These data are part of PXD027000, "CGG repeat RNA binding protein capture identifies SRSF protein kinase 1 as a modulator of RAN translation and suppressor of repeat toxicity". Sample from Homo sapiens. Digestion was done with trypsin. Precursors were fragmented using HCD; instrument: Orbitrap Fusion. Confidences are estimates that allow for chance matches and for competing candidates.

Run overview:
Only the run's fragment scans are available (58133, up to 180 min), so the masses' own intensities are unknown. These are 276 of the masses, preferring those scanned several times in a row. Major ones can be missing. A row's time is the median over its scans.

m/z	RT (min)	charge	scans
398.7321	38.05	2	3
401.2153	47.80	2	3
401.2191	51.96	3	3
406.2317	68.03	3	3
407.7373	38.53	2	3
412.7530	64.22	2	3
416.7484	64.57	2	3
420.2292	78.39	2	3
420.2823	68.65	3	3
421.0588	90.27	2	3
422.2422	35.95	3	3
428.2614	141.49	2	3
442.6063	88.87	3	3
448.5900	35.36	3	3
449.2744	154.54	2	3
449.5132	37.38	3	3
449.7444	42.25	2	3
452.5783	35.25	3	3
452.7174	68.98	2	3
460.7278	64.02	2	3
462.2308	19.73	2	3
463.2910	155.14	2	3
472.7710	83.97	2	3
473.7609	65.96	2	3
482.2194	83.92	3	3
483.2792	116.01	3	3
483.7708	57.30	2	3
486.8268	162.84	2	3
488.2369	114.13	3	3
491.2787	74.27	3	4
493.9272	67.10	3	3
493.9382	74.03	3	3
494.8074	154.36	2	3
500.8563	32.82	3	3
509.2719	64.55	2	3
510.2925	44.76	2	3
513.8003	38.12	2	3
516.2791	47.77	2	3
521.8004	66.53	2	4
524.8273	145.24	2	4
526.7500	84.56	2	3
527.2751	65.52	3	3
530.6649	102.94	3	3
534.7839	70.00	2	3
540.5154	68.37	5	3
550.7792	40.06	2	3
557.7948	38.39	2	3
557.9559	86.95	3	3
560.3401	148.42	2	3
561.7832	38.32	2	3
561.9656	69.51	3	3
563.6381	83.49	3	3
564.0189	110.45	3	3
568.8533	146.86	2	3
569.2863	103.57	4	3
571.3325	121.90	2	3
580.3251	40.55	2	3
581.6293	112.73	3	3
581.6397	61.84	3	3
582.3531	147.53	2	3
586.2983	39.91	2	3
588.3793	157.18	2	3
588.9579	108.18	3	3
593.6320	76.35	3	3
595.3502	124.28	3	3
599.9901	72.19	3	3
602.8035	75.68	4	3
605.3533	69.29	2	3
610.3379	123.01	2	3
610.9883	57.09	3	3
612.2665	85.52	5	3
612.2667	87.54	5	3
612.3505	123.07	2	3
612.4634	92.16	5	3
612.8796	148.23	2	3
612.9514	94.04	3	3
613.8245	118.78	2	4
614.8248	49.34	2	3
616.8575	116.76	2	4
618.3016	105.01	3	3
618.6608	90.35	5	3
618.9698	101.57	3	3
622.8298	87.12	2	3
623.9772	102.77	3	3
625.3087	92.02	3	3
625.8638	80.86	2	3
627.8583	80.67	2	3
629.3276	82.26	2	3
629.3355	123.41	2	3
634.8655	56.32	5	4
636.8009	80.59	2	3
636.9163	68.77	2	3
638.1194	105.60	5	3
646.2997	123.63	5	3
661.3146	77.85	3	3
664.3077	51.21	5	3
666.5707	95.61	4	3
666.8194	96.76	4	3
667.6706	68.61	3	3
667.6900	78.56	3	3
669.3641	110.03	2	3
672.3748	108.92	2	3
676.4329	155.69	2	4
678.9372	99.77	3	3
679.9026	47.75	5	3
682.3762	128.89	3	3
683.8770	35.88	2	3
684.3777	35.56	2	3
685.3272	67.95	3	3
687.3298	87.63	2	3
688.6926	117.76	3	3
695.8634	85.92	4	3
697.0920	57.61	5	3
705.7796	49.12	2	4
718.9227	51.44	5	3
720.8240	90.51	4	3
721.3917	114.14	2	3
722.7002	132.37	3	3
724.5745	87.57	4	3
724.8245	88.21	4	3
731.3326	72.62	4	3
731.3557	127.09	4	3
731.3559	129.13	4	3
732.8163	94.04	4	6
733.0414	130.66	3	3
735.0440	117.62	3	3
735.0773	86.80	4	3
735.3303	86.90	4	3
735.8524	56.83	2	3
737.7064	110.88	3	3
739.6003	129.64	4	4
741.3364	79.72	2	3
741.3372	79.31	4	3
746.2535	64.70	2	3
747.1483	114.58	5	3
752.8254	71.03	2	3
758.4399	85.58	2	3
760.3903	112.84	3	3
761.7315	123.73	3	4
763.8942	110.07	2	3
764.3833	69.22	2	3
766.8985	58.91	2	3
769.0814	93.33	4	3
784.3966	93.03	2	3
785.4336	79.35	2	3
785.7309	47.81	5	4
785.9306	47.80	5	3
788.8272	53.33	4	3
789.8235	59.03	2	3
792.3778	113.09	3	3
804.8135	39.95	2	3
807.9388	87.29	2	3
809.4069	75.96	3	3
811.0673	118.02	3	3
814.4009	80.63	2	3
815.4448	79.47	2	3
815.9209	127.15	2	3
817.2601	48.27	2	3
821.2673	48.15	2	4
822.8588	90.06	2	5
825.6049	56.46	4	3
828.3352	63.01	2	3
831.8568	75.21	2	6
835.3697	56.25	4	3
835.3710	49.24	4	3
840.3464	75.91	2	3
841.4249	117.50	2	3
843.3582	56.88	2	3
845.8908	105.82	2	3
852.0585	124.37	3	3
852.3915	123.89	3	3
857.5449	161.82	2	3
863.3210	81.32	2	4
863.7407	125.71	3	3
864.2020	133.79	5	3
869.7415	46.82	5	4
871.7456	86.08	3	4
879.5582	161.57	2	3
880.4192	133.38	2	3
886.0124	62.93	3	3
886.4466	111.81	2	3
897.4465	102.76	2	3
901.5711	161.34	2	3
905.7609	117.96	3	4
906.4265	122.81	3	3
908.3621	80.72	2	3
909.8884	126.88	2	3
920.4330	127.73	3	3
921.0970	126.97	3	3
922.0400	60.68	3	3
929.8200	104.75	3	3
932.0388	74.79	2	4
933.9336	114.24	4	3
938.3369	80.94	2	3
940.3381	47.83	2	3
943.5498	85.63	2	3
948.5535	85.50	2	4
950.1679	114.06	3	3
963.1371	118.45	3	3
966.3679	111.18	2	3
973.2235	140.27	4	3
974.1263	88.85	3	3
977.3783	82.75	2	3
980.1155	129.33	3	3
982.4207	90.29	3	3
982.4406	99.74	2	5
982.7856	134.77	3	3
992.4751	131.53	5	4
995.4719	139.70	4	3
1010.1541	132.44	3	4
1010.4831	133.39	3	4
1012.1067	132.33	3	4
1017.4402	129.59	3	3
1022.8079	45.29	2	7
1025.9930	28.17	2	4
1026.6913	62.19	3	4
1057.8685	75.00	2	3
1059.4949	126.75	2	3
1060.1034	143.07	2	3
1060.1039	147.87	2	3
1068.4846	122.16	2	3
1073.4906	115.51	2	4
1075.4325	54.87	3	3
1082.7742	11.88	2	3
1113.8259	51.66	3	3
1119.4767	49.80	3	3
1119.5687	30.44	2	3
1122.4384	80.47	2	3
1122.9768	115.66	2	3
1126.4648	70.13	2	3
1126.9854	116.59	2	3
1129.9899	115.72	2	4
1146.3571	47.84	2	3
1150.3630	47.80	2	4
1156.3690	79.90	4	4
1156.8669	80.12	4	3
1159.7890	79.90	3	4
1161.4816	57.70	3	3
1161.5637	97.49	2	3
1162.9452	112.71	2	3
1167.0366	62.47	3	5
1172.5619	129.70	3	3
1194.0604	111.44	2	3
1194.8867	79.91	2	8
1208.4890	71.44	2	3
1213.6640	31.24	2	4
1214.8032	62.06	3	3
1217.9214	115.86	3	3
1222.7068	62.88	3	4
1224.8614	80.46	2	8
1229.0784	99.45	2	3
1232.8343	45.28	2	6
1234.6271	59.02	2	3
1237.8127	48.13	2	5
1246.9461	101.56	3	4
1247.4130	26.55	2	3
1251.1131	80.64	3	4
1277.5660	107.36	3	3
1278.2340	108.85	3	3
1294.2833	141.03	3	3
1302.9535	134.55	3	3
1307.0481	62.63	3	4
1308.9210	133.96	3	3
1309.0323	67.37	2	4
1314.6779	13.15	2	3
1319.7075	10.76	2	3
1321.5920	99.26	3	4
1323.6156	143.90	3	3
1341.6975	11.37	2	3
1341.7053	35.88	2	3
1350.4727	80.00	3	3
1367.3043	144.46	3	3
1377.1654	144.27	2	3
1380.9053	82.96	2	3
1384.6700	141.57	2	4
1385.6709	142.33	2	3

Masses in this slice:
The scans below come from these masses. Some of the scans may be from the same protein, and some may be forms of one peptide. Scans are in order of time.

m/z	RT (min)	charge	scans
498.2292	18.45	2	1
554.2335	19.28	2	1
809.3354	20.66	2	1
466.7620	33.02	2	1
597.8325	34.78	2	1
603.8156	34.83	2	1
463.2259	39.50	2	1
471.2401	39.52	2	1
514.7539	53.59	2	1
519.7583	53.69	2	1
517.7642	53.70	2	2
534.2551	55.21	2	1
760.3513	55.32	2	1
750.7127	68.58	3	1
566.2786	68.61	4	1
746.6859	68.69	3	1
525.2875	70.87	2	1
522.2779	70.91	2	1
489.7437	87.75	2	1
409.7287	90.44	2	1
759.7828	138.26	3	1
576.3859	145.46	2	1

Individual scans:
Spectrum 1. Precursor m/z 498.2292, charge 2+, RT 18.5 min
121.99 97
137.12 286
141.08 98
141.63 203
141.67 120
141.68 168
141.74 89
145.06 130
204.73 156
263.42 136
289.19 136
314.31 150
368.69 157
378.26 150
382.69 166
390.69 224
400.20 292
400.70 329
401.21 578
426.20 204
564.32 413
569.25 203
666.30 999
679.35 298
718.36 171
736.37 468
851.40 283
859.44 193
Peak assignments:
378.26	y3 +R(+10)GK(+8)
564.32	y5 +GE
679.35	y6 +D
736.37	y7 +G
368.69	y7 2+
851.40	y8 +D
426.20	y8 2+
145.06	b2 +GS
137.12	y1-H2O
718.36	y7-H2O
Peptide candidates:
- GSDGDGER(+10)GK(+8) 99%

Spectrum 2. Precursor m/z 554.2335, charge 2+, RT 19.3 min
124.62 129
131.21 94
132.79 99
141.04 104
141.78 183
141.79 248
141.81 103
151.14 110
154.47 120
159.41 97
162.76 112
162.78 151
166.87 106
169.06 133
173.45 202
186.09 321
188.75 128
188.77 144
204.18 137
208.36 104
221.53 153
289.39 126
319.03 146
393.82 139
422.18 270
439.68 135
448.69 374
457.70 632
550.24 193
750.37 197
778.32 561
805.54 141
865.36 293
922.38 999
Peak assignments:
422.18	y3 +C(cam)SR
550.24	y4 +Q
778.32	y7 +GGN
865.36	y8 +S
922.38	y9 +G
186.09	b2 +GQ
169.06	b2-NH3
Peptide candidates:
- GQGSGGNQC(cam)SR 99%

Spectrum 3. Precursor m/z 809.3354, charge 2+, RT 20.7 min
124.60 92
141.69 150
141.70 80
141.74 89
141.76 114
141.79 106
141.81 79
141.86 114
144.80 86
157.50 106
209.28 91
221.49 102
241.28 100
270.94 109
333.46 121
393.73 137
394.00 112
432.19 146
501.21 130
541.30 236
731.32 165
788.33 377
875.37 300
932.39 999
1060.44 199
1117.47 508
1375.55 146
Relative to scan 2, this peptide measures about 510.20 Da heavier. Moved by the same mass: scan 2's y3 to 932.39 (y9 here), y4 to 1060.44 (y10 here), y8 to 1375.55 (y14 here).
Peak assignments:
432.19	y3 +C(cam)SR(+10)
731.32	y6 +GNQ
788.33	y7 +G
875.37	y8 +S
932.39	y9 +G
1060.44	y10 +Q
1117.47	y11 +G
1375.55	y14 +GSN
501.21	b6
Peptide candidates:
- GGQGSNGQGSGGNQC(cam)SR(+10) 99%

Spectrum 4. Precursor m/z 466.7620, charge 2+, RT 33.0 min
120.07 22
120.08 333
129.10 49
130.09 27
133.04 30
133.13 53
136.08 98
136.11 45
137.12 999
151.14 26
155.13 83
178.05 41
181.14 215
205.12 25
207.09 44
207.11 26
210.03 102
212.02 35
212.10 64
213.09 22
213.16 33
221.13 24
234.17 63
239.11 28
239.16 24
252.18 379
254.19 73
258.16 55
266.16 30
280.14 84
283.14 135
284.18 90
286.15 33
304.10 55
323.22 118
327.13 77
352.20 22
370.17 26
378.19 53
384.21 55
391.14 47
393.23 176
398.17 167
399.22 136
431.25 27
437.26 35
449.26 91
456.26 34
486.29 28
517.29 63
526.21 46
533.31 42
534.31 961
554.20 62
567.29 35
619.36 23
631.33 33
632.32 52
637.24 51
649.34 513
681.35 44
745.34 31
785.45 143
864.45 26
Peak assignments:
155.13	y1 +K(+8)
252.18	y2 +P
323.22	y3 +A
437.26	y4 +N
534.31	y5 +P
649.34	y6 +D
785.45	y7 +K(+8)
393.23	y7 2+
284.18	b2 +FK(+8)
399.22	b3 +D
681.35	b6 +PNA
137.12	y1-H2O
234.17	y2-H2O
517.29	y5-NH3
631.33	y6-H2O
632.32	y6-NH3
212.10	internal PN
213.09	internal DP
283.14	internal PNA
327.13	internal DPN
398.17	internal DPNA
120.08	F immonium
Peptide candidates:
- FK(+8)DPNAPK(+8) 99%

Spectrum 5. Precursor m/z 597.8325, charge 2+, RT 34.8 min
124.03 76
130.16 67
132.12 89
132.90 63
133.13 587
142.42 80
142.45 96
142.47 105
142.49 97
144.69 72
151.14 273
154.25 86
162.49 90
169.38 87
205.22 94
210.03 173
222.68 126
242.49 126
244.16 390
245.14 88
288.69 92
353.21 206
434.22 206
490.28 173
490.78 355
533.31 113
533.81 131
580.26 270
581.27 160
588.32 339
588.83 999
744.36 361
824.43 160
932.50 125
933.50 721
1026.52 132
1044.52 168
Peak assignments:
151.14	y1 +K(+4)
353.21	y3 +MA
744.36	y6 +FED
933.50	y8 +GK(+4)
533.31	y9 2+ +K(+4)
1044.52	b9
133.13	y1-H2O
580.26	y5-NH3
244.16	b2-H2O
245.14	b2-NH3
824.43	b7-H2O
1026.52	b9-H2O
588.83	parent-H2O 2+
533.81	y9 2+ M+1
Peptide candidates:
- EK(+4)GK(+4)FEDMAK(+4) 99%

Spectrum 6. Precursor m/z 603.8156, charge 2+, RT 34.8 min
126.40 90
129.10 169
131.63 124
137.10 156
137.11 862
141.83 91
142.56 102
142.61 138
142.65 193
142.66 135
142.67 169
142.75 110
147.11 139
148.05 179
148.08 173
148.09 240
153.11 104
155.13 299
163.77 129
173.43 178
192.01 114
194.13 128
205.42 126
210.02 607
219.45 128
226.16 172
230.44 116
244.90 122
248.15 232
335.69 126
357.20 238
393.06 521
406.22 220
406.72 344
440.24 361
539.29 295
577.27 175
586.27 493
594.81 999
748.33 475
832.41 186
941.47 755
Peak assignments:
155.13	y1 +K(+8)
226.16	y2 +A
357.20	y3 +M
748.33	y6 +FED
941.47	y8 +GK(+8)
539.29	y9 2+ +K(+8)
137.11	y1-H2O
248.15	b2-H2O
832.41	b7-H2O
594.81	parent-H2O 2+
Peptide candidates:
- EK(+8)GK(+8)FEDMAK(+8) 99%

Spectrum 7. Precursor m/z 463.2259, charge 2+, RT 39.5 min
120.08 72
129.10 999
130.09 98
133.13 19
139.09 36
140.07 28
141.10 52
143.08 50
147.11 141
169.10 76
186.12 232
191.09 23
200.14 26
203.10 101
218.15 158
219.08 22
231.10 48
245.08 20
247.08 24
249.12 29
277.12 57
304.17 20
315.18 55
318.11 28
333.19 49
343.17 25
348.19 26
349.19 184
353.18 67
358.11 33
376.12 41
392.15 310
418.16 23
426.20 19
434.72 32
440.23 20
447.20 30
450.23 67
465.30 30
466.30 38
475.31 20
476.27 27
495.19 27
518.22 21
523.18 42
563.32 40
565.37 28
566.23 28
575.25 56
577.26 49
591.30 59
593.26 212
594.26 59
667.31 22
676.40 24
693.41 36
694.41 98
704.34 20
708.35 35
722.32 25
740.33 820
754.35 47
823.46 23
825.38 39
Peak assignments:
147.11	y1 +K
218.15	y2 +A
349.19	y3 +M
593.26	y5 +ED
740.33	y6 +F
434.72	y7 2+ +K
186.12	b2 +GK
333.19	b3 +F
577.26	b5 +ED
129.10	y1-H2O
130.09	y1-NH3
200.14	y2-H2O
575.25	y5-H2O
722.32	y6-H2O
426.20	y7-NH3 2+
169.10	b2-NH3
315.18	b3-H2O
219.08	internal DM-CO
245.08	internal ED
247.08	internal DM
249.12	internal FE-CO
277.12	internal FE
318.11	internal DMA
358.11	internal EDM-H2O
376.12	internal EDM
392.15	internal FED
523.18	internal FEDM
120.08	F immonium
Peptide candidates:
- GKFEDMAK 99%

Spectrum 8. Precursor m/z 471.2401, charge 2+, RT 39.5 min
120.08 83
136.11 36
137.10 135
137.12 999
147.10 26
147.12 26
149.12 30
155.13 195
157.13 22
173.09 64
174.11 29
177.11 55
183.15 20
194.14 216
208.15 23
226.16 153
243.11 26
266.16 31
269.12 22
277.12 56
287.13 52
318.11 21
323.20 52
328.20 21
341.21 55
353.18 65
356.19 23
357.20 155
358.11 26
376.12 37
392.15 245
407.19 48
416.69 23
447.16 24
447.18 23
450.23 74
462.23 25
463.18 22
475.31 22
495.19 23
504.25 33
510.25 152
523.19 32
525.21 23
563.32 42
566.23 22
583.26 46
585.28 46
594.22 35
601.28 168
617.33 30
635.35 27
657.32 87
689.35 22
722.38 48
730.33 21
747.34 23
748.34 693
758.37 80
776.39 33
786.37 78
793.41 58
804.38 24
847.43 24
Against scan 6, this peptide measures about 265.15 Da lighter. Recurring here: that scan's y1, y2, y3 and y6.
Peak assignments:
155.13	y1 +K(+8)
226.16	y2 +A
357.20	y3 +M
601.28	y5 +ED
748.34	y6 +F
194.14	b2 +GK(+8)
341.21	b3 +F
585.28	b5 +ED
137.12	y1-H2O
208.15	y2-H2O
583.26	y5-H2O
730.33	y6-H2O
177.11	b2-NH3
323.20	b3-H2O
462.23	parent-H2O 2+
318.11	internal DMA
358.11	internal EDM-H2O
376.12	internal EDM
392.15	internal FED
447.16	internal EDMA
523.19	internal FEDM
120.08	F immonium
Peptide candidates:
- GK(+8)FEDMAK(+8) 99%

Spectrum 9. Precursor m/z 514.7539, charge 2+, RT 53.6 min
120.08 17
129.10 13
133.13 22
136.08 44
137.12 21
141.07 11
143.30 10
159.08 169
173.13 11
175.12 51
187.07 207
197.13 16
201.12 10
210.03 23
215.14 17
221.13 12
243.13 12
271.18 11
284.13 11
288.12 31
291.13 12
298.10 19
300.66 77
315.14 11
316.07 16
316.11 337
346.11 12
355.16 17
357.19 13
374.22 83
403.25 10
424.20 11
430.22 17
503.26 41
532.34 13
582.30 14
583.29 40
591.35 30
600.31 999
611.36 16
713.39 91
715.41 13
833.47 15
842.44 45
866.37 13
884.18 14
Peak assignments:
175.12	y1 +R
374.22	y4 +GAA
503.26	y5 +E
600.31	y6 +P
300.66	y6 2+
713.39	y7 +I
842.44	y8 +E
187.07	b2 +DA
316.11	b3 +E
357.19	y4-NH3
582.30	y6-H2O
583.29	y6-NH3
298.10	b3-H2O
159.08	a2
288.12	a3
215.14	internal EI-CO
243.13	internal EI
284.13	internal PEG
355.16	internal PEGA
Peptide candidates:
- DAEIPEGAAR 99%

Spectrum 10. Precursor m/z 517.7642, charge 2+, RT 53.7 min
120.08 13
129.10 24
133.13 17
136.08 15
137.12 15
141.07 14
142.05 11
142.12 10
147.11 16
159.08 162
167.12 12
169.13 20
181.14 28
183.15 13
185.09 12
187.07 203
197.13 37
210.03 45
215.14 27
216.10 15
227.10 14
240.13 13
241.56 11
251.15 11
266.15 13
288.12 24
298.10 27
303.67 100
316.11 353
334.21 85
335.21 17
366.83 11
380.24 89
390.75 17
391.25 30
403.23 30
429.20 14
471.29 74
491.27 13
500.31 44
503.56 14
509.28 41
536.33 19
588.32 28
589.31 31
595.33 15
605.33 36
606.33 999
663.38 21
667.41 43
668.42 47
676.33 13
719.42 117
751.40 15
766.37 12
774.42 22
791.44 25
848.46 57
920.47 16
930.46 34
Against scan 9, this peptide measures about 6.02 Da heavier. Recurring here: that scan's b2 and b3. Shifted by that mass, divided by the ion's charge: scan 9's y1 to 181.14, y4 to 380.24, y5 to 509.28, y6 to 606.33, y6 2+ to 303.67.
Peak assignments:
181.14	y1 +R(+6)
380.24	y4 +GAA
509.28	y5 +E
606.33	y6 +P
303.67	y6 2+
719.42	y7 +I
848.46	y8 +E
187.07	b2 +DA
316.11	b3 +E
429.20	b4 +I
491.27	y5-H2O
588.32	y6-H2O
589.31	y6-NH3
298.10	b3-H2O
159.08	a2
288.12	a3
227.10	internal PE
Peptide candidates:
- DAEIPEGAAR(+6) 99%

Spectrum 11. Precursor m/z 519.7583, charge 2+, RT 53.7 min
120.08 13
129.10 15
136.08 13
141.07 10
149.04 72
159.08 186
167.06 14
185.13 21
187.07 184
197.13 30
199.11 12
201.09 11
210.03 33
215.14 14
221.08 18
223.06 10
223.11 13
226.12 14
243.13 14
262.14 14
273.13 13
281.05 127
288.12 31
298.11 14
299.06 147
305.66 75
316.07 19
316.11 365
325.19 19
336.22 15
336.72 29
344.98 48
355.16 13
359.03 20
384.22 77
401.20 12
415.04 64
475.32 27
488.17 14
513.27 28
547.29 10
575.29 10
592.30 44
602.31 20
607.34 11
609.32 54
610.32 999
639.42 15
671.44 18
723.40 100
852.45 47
Against scan 9, this peptide measures about 10.01 Da heavier. Shared peaks include that scan's b2 and b3. Shifted by that mass, divided by the ion's charge: scan 9's y1 to 185.13, y4 to 384.22, y5 to 513.27, y6 to 610.32, y6 2+ to 305.66.
Peak assignments:
185.13	y1 +R(+10)
384.22	y4 +GAA
513.27	y5 +E
610.32	y6 +P
305.66	y6 2+
723.40	y7 +I
187.07	b2 +DA
316.11	b3 +E
298.11	b3-H2O
159.08	a2
288.12	a3
201.09	internal AE
215.14	internal EI-CO
243.13	internal EI
355.16	internal PEGA
Peptide candidates:
- DAEIPEGAAR(+10) 99%

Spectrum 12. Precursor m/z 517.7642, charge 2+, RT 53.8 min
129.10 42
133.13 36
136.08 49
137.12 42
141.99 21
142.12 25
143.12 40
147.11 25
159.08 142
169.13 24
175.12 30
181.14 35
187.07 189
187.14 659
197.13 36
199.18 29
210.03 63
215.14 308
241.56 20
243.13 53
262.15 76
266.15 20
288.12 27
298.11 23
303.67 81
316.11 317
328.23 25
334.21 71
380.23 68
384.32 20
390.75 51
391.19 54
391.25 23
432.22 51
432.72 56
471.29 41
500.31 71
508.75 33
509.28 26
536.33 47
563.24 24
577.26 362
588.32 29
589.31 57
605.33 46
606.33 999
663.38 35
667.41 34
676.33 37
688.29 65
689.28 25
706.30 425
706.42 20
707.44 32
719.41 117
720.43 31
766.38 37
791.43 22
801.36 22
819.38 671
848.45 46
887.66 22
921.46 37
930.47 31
The same precursor as scan 10 and at about the same time. Shared peaks include that scan's b3, y1, y4, y5, y6, y6 2+, y7 and y8.
Peak assignments:
181.14	y1 +R(+6)
380.23	y4 +GAA
509.28	y5 +E
606.33	y6 +P
303.67	y6 2+
719.41	y7 +I
848.45	y8 +E
187.07	b2 +DA
316.11	b3 +E
588.32	y6-H2O
589.31	y6-NH3
298.11	b3-H2O
159.08	a2
288.12	a3
Peptide candidates:
- DAEIPEGAAR(+6) 95%

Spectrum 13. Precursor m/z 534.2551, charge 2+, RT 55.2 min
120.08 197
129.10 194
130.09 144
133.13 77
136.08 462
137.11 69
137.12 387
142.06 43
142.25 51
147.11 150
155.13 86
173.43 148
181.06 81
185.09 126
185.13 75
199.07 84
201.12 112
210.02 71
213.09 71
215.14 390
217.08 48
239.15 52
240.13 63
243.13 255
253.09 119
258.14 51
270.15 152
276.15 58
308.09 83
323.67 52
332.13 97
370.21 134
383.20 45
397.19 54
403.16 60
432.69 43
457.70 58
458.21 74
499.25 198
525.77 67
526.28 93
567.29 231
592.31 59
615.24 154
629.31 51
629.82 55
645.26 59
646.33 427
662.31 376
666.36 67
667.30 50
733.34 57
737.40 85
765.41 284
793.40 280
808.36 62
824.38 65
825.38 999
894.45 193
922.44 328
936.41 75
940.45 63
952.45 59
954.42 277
Peak assignments:
185.13	y1 +R(+10)
370.21	y3 +NA
499.25	y4 +E
662.31	y5 +Y
825.38	y6 +Y
954.42	y7 +E
243.13	b2 +LE
936.41	y7-H2O
215.14	a2
136.08	Y immonium
Peptide candidates:
- LEYYENAR(+10) 99%

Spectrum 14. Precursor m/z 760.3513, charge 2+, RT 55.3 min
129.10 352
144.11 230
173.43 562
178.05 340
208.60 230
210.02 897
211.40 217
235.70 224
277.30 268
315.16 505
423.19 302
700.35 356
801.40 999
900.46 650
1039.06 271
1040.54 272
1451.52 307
Peak assignments:
315.16	y2 +C(cam)K(+8)
700.35	y6
801.40	y7 +T
900.46	y8 +V
Peptide candidates:
- ESTGNMVTGQTVC(cam)K(+8) 90%

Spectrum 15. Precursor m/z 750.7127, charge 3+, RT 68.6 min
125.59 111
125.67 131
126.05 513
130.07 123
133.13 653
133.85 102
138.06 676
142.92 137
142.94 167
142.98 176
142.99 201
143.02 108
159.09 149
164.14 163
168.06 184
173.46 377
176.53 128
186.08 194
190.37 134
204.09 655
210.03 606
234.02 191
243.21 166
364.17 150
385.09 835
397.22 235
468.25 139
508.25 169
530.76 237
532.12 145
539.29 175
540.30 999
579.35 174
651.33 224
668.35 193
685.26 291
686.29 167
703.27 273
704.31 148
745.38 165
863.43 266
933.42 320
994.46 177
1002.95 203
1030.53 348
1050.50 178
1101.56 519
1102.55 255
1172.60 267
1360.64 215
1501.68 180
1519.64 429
Peak assignments:
540.30	y4
668.35	y5 +Q
1030.53	y8 +DDK(+4)
1101.56	y9 +A
1172.60	y10 +A
1002.95	y17 2+
863.43	b7
1050.50	b18 2+
133.13	y1-H2O
651.33	y5-NH3
994.46	y17-NH3 2+
530.76	b9-H2O 2+
159.09	W immonium
Peptide candidates:
- K(+4)LGEMWNNTAADDK(+4)QPYEK(+4) 90%

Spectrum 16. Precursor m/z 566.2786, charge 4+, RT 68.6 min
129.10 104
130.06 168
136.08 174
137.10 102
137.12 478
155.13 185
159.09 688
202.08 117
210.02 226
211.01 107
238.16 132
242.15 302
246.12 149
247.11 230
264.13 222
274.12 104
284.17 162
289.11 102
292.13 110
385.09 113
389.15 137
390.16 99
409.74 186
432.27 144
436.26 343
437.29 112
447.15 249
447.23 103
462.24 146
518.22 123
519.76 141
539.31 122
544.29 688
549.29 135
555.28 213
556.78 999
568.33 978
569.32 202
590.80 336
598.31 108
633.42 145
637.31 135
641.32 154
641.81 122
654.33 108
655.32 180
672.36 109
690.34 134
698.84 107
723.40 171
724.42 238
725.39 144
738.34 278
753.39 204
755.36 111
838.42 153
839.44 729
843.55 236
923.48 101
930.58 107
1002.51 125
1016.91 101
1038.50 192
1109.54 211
Peak assignments:
155.13	y1 +K(+8)
284.17	y2 +E
447.23	y3 +Y
544.29	y4 +P
923.48	y7 +DK(+8)Q
462.24	y7 2+
1038.50	y8 +D
519.76	y8 2+
1109.54	y9 +A
555.28	y9 2+
590.80	y10 2+ +A
641.32	y11 2+ +T
755.36	y13 2+ +NN
436.26	b4
753.39	b6 +MW
137.12	y1-H2O
264.13	y4-NH3 2+
654.33	y5-H2O
655.32	y5-NH3
549.29	b5-H2O
518.22	internal QPYE
136.08	Y immonium
159.09	W immonium
Peptide candidates:
- K(+8)LGEMWNNTAADDK(+8)QPYEK(+8) 99%

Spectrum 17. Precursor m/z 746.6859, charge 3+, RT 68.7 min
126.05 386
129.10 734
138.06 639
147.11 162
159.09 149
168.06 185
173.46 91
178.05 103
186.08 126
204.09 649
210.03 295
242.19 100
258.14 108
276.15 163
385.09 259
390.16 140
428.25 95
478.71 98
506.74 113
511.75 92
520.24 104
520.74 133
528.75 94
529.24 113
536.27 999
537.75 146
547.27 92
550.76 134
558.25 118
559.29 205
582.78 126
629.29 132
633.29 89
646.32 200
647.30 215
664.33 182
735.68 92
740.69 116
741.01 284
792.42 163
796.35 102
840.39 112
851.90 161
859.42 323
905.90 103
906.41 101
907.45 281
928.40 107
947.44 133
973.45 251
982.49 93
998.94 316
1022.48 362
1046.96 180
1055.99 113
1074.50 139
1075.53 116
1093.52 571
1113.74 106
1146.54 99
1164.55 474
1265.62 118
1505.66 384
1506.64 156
Peak assignments:
147.11	y1 +K
276.15	y2 +E
536.27	y4 +PY
664.33	y5 +Q
792.42	y6 +K
907.45	y7 +D
1022.48	y8 +D
511.75	y8 2+
1093.52	y9 +A
547.27	y9 2+
1164.55	y10 +A
582.78	y10 2+
1265.62	y11 +T
840.39	y14 2+ +WNN
905.90	y15 2+ +M
998.94	y17 2+ +GE
242.19	b2 +KL
428.25	b4 +GE
559.29	b5 +M
859.42	b7 +WN
973.45	b8 +N
1074.50	b9 +T
537.75	b9 2+
851.90	b15 2+
129.10	y1-H2O
258.14	y2-H2O
646.32	y5-H2O
647.30	y5-NH3
1075.53	y9-H2O
1146.54	y10-H2O
1046.96	y18-NH3 2+
478.71	b8-NH3 2+
528.75	b9-H2O 2+
529.24	b9-NH3 2+
740.69	parent-H2O 3+
741.01	parent-NH3 3+
390.16	internal PYE
159.09	W immonium
Peptide candidates:
- KLGEMWNNTAADDKQPYEK 99%

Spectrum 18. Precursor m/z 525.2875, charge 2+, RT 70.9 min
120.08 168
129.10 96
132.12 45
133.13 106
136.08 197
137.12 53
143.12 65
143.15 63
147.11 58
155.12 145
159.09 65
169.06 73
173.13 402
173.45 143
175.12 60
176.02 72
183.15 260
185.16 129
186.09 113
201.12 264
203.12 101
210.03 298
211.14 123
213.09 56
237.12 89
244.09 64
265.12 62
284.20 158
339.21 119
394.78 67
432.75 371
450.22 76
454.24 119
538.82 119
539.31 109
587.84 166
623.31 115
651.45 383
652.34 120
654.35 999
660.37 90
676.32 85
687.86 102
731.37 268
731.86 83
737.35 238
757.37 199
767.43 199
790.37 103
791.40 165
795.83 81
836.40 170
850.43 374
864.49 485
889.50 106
Peak assignments:
339.21	y3 +SAR(+6)
454.24	y4 +D
654.35	y6 +SL
767.43	y7 +L
864.49	y8 +P
432.75	y8 2+
186.09	b2 +AN
169.06	b2-NH3
Peptide candidates:
- ANPLSLDSAR(+6) 99%

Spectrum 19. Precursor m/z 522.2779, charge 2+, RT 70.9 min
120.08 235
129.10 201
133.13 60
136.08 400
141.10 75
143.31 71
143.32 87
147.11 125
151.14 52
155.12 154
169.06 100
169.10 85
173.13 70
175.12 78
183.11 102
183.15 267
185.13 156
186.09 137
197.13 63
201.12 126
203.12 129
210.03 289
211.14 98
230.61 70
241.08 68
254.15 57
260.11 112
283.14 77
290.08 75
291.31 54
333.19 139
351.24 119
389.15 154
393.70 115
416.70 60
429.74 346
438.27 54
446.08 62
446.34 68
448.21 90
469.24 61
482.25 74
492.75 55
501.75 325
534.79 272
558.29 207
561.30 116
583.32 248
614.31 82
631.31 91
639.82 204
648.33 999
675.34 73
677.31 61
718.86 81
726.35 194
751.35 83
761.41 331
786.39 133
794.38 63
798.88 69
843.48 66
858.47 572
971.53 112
Relative to scan 18, this peptide measures about 6.02 Da lighter. Shared peaks include scan 18's b2. Shifted by that mass: that scan's y3 to 333.19, y4 to 448.21, y6 to 648.33, y7 to 761.41, y8 to 858.47.
Peak assignments:
175.12	y1 +R
333.19	y3 +SA
448.21	y4 +D
561.30	y5 +L
648.33	y6 +S
761.41	y7 +L
858.47	y8 +P
429.74	y8 2+
186.09	b2 +AN
283.14	b3 +P
631.31	y6-NH3
169.06	b2-NH3
Peptide candidates:
- ANPLSLDSAR 99%

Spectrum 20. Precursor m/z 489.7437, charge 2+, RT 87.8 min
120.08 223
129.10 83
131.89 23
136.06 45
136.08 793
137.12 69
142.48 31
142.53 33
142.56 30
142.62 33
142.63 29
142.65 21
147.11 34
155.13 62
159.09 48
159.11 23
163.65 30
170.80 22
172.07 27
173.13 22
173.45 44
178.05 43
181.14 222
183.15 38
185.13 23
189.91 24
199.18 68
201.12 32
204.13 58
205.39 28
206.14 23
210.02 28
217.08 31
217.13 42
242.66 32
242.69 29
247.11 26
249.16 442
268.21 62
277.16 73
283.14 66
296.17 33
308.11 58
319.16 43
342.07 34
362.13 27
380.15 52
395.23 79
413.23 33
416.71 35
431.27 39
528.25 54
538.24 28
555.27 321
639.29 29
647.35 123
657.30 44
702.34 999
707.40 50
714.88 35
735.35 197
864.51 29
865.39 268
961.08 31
Peak assignments:
181.14	y1 +R(+6)
296.17	y2 +D
395.23	y3 +V
555.27	y4 +C(cam)
702.34	y5 +F
865.39	y6 +Y
277.16	b2 +LY
538.24	y4-NH3
249.16	a2
308.11	internal FC(cam)
120.08	F immonium
136.08	Y immonium
Peptide candidates:
- LYFC(cam)VDR(+6) 99%

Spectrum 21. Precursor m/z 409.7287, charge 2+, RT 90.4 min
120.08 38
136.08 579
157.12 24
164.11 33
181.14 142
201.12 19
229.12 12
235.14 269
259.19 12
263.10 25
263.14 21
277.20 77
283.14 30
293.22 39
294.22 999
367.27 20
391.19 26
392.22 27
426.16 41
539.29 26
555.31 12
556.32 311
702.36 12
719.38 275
Peak assignments:
556.32	y5
719.38	y6 +Y
263.14	b2 +VY
391.19	b3 +Q
539.29	y5-NH3
702.36	y6-NH3
235.14	a2
136.08	Y immonium
Peptide candidates:
- VYQVSSK(+8) 95%

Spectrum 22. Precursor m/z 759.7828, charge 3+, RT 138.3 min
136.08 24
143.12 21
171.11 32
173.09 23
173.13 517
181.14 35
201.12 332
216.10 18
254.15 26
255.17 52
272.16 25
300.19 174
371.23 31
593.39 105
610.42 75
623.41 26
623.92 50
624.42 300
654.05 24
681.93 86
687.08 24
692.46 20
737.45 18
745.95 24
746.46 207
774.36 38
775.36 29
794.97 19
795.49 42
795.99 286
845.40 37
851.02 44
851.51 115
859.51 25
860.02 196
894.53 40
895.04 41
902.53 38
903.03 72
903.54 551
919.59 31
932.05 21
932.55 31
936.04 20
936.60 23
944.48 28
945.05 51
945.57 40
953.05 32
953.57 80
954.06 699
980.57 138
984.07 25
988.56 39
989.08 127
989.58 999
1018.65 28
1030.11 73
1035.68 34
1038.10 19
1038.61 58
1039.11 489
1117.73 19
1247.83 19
Peak assignments: -
Peptide candidates: no reliable match

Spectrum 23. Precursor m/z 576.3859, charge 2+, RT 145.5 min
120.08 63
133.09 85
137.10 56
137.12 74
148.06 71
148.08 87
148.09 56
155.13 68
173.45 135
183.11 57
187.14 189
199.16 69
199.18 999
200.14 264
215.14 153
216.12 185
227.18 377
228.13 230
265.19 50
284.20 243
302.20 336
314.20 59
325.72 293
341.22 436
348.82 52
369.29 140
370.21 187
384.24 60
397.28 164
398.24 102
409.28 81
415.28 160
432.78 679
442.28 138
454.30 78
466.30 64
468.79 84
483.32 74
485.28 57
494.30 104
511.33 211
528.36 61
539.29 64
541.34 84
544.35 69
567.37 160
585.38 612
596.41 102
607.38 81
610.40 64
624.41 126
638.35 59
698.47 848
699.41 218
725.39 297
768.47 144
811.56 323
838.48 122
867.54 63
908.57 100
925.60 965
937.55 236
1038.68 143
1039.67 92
Peak assignments:
155.13	y1 +K(+8)
302.20	y2 +F
415.28	y3 +I
528.36	y4 +L
585.38	y5 +G
698.47	y6 +L
811.56	y7 +I
925.60	y8 +N
1038.68	y9 +L
227.18	b2 +LL
341.22	b3 +N
454.30	b4 +I
624.41	b6 +LG
137.12	y1-H2O
908.57	y8-NH3
511.33	y9-NH3 2+
607.38	b6-NH3
199.18	a2
596.41	a6
200.14	internal LN-CO
228.13	internal LN
284.20	internal ILG
397.28	internal ILGL
398.24	internal NILG
120.08	F immonium
Peptide candidates:
- LLNILGLIFK(+8) 99%

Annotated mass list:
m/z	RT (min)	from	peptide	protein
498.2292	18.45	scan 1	GSDGDGER(+10)GK(+8)	IRS4
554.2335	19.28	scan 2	GQGSGGNQC(cam)SR	IRS4
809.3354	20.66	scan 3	GGQGSNGQGSGGNQC(cam)SR(+10)	IRS4
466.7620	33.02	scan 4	FK(+8)DPNAPK(+8)	HMGB1 (or a close relative)
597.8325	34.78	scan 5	EK(+4)GK(+4)FEDMAK(+4)	HMGB1 (or a close relative)
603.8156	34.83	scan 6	EK(+8)GK(+8)FEDMAK(+8)	HMGB1 (or a close relative)
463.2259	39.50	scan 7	GKFEDMAK	HMGB1 (or a close relative)
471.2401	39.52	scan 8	GK(+8)FEDMAK(+8)	HMGB1 (or a close relative)
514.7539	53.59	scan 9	DAEIPEGAAR	IRS4
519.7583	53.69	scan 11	DAEIPEGAAR(+10)	IRS4
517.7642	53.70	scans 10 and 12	DAEIPEGAAR(+6)	IRS4
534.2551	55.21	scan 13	LEYYENAR(+10)	IRS4
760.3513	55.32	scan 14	ESTGNMVTGQTVC(cam)K(+8)	NCAPD2
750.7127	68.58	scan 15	K(+4)LGEMWNNTAADDK(+4)QPYEK(+4)	HMGB1
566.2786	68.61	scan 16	K(+8)LGEMWNNTAADDK(+8)QPYEK(+8)	HMGB1
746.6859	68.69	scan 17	KLGEMWNNTAADDKQPYEK	HMGB1
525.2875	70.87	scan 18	ANPLSLDSAR(+6)	IRS4
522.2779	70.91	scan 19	ANPLSLDSAR	IRS4
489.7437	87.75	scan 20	LYFC(cam)VDR(+6)	IRS4
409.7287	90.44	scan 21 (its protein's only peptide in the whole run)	VYQVSSK(+8)	FMN2 (rests on one peptide)
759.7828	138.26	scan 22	no label	-
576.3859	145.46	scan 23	LLNILGLIFK(+8)	NCAPD2

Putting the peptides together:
- Scans 1, 2, 3, 9, 10, 11, 12, 13, 18, 19 and 20: 7 peptides of Insulin receptor substrate 4 (IRS4, O14654). These scans cover residues 109-116, 531-547, 599-608, 655-661, 675-684 and 985-994 of its 1257 residues.
- Scans 4, 5, 6, 7, 8, 15, 16 and 17: 4 peptides of High mobility group protein B1 (HMGB1, P09429). These scans cover residues 56-65, 89-96 and 128-146 of its 215 residues. 3 of the peptides could also come from a close relative.
- Scans 14 and 23: 2 peptides of Condensin complex subunit 1 (NCAPD2, Q15021). These scans cover residues 562-571 and 584-597 of its 1401 residues.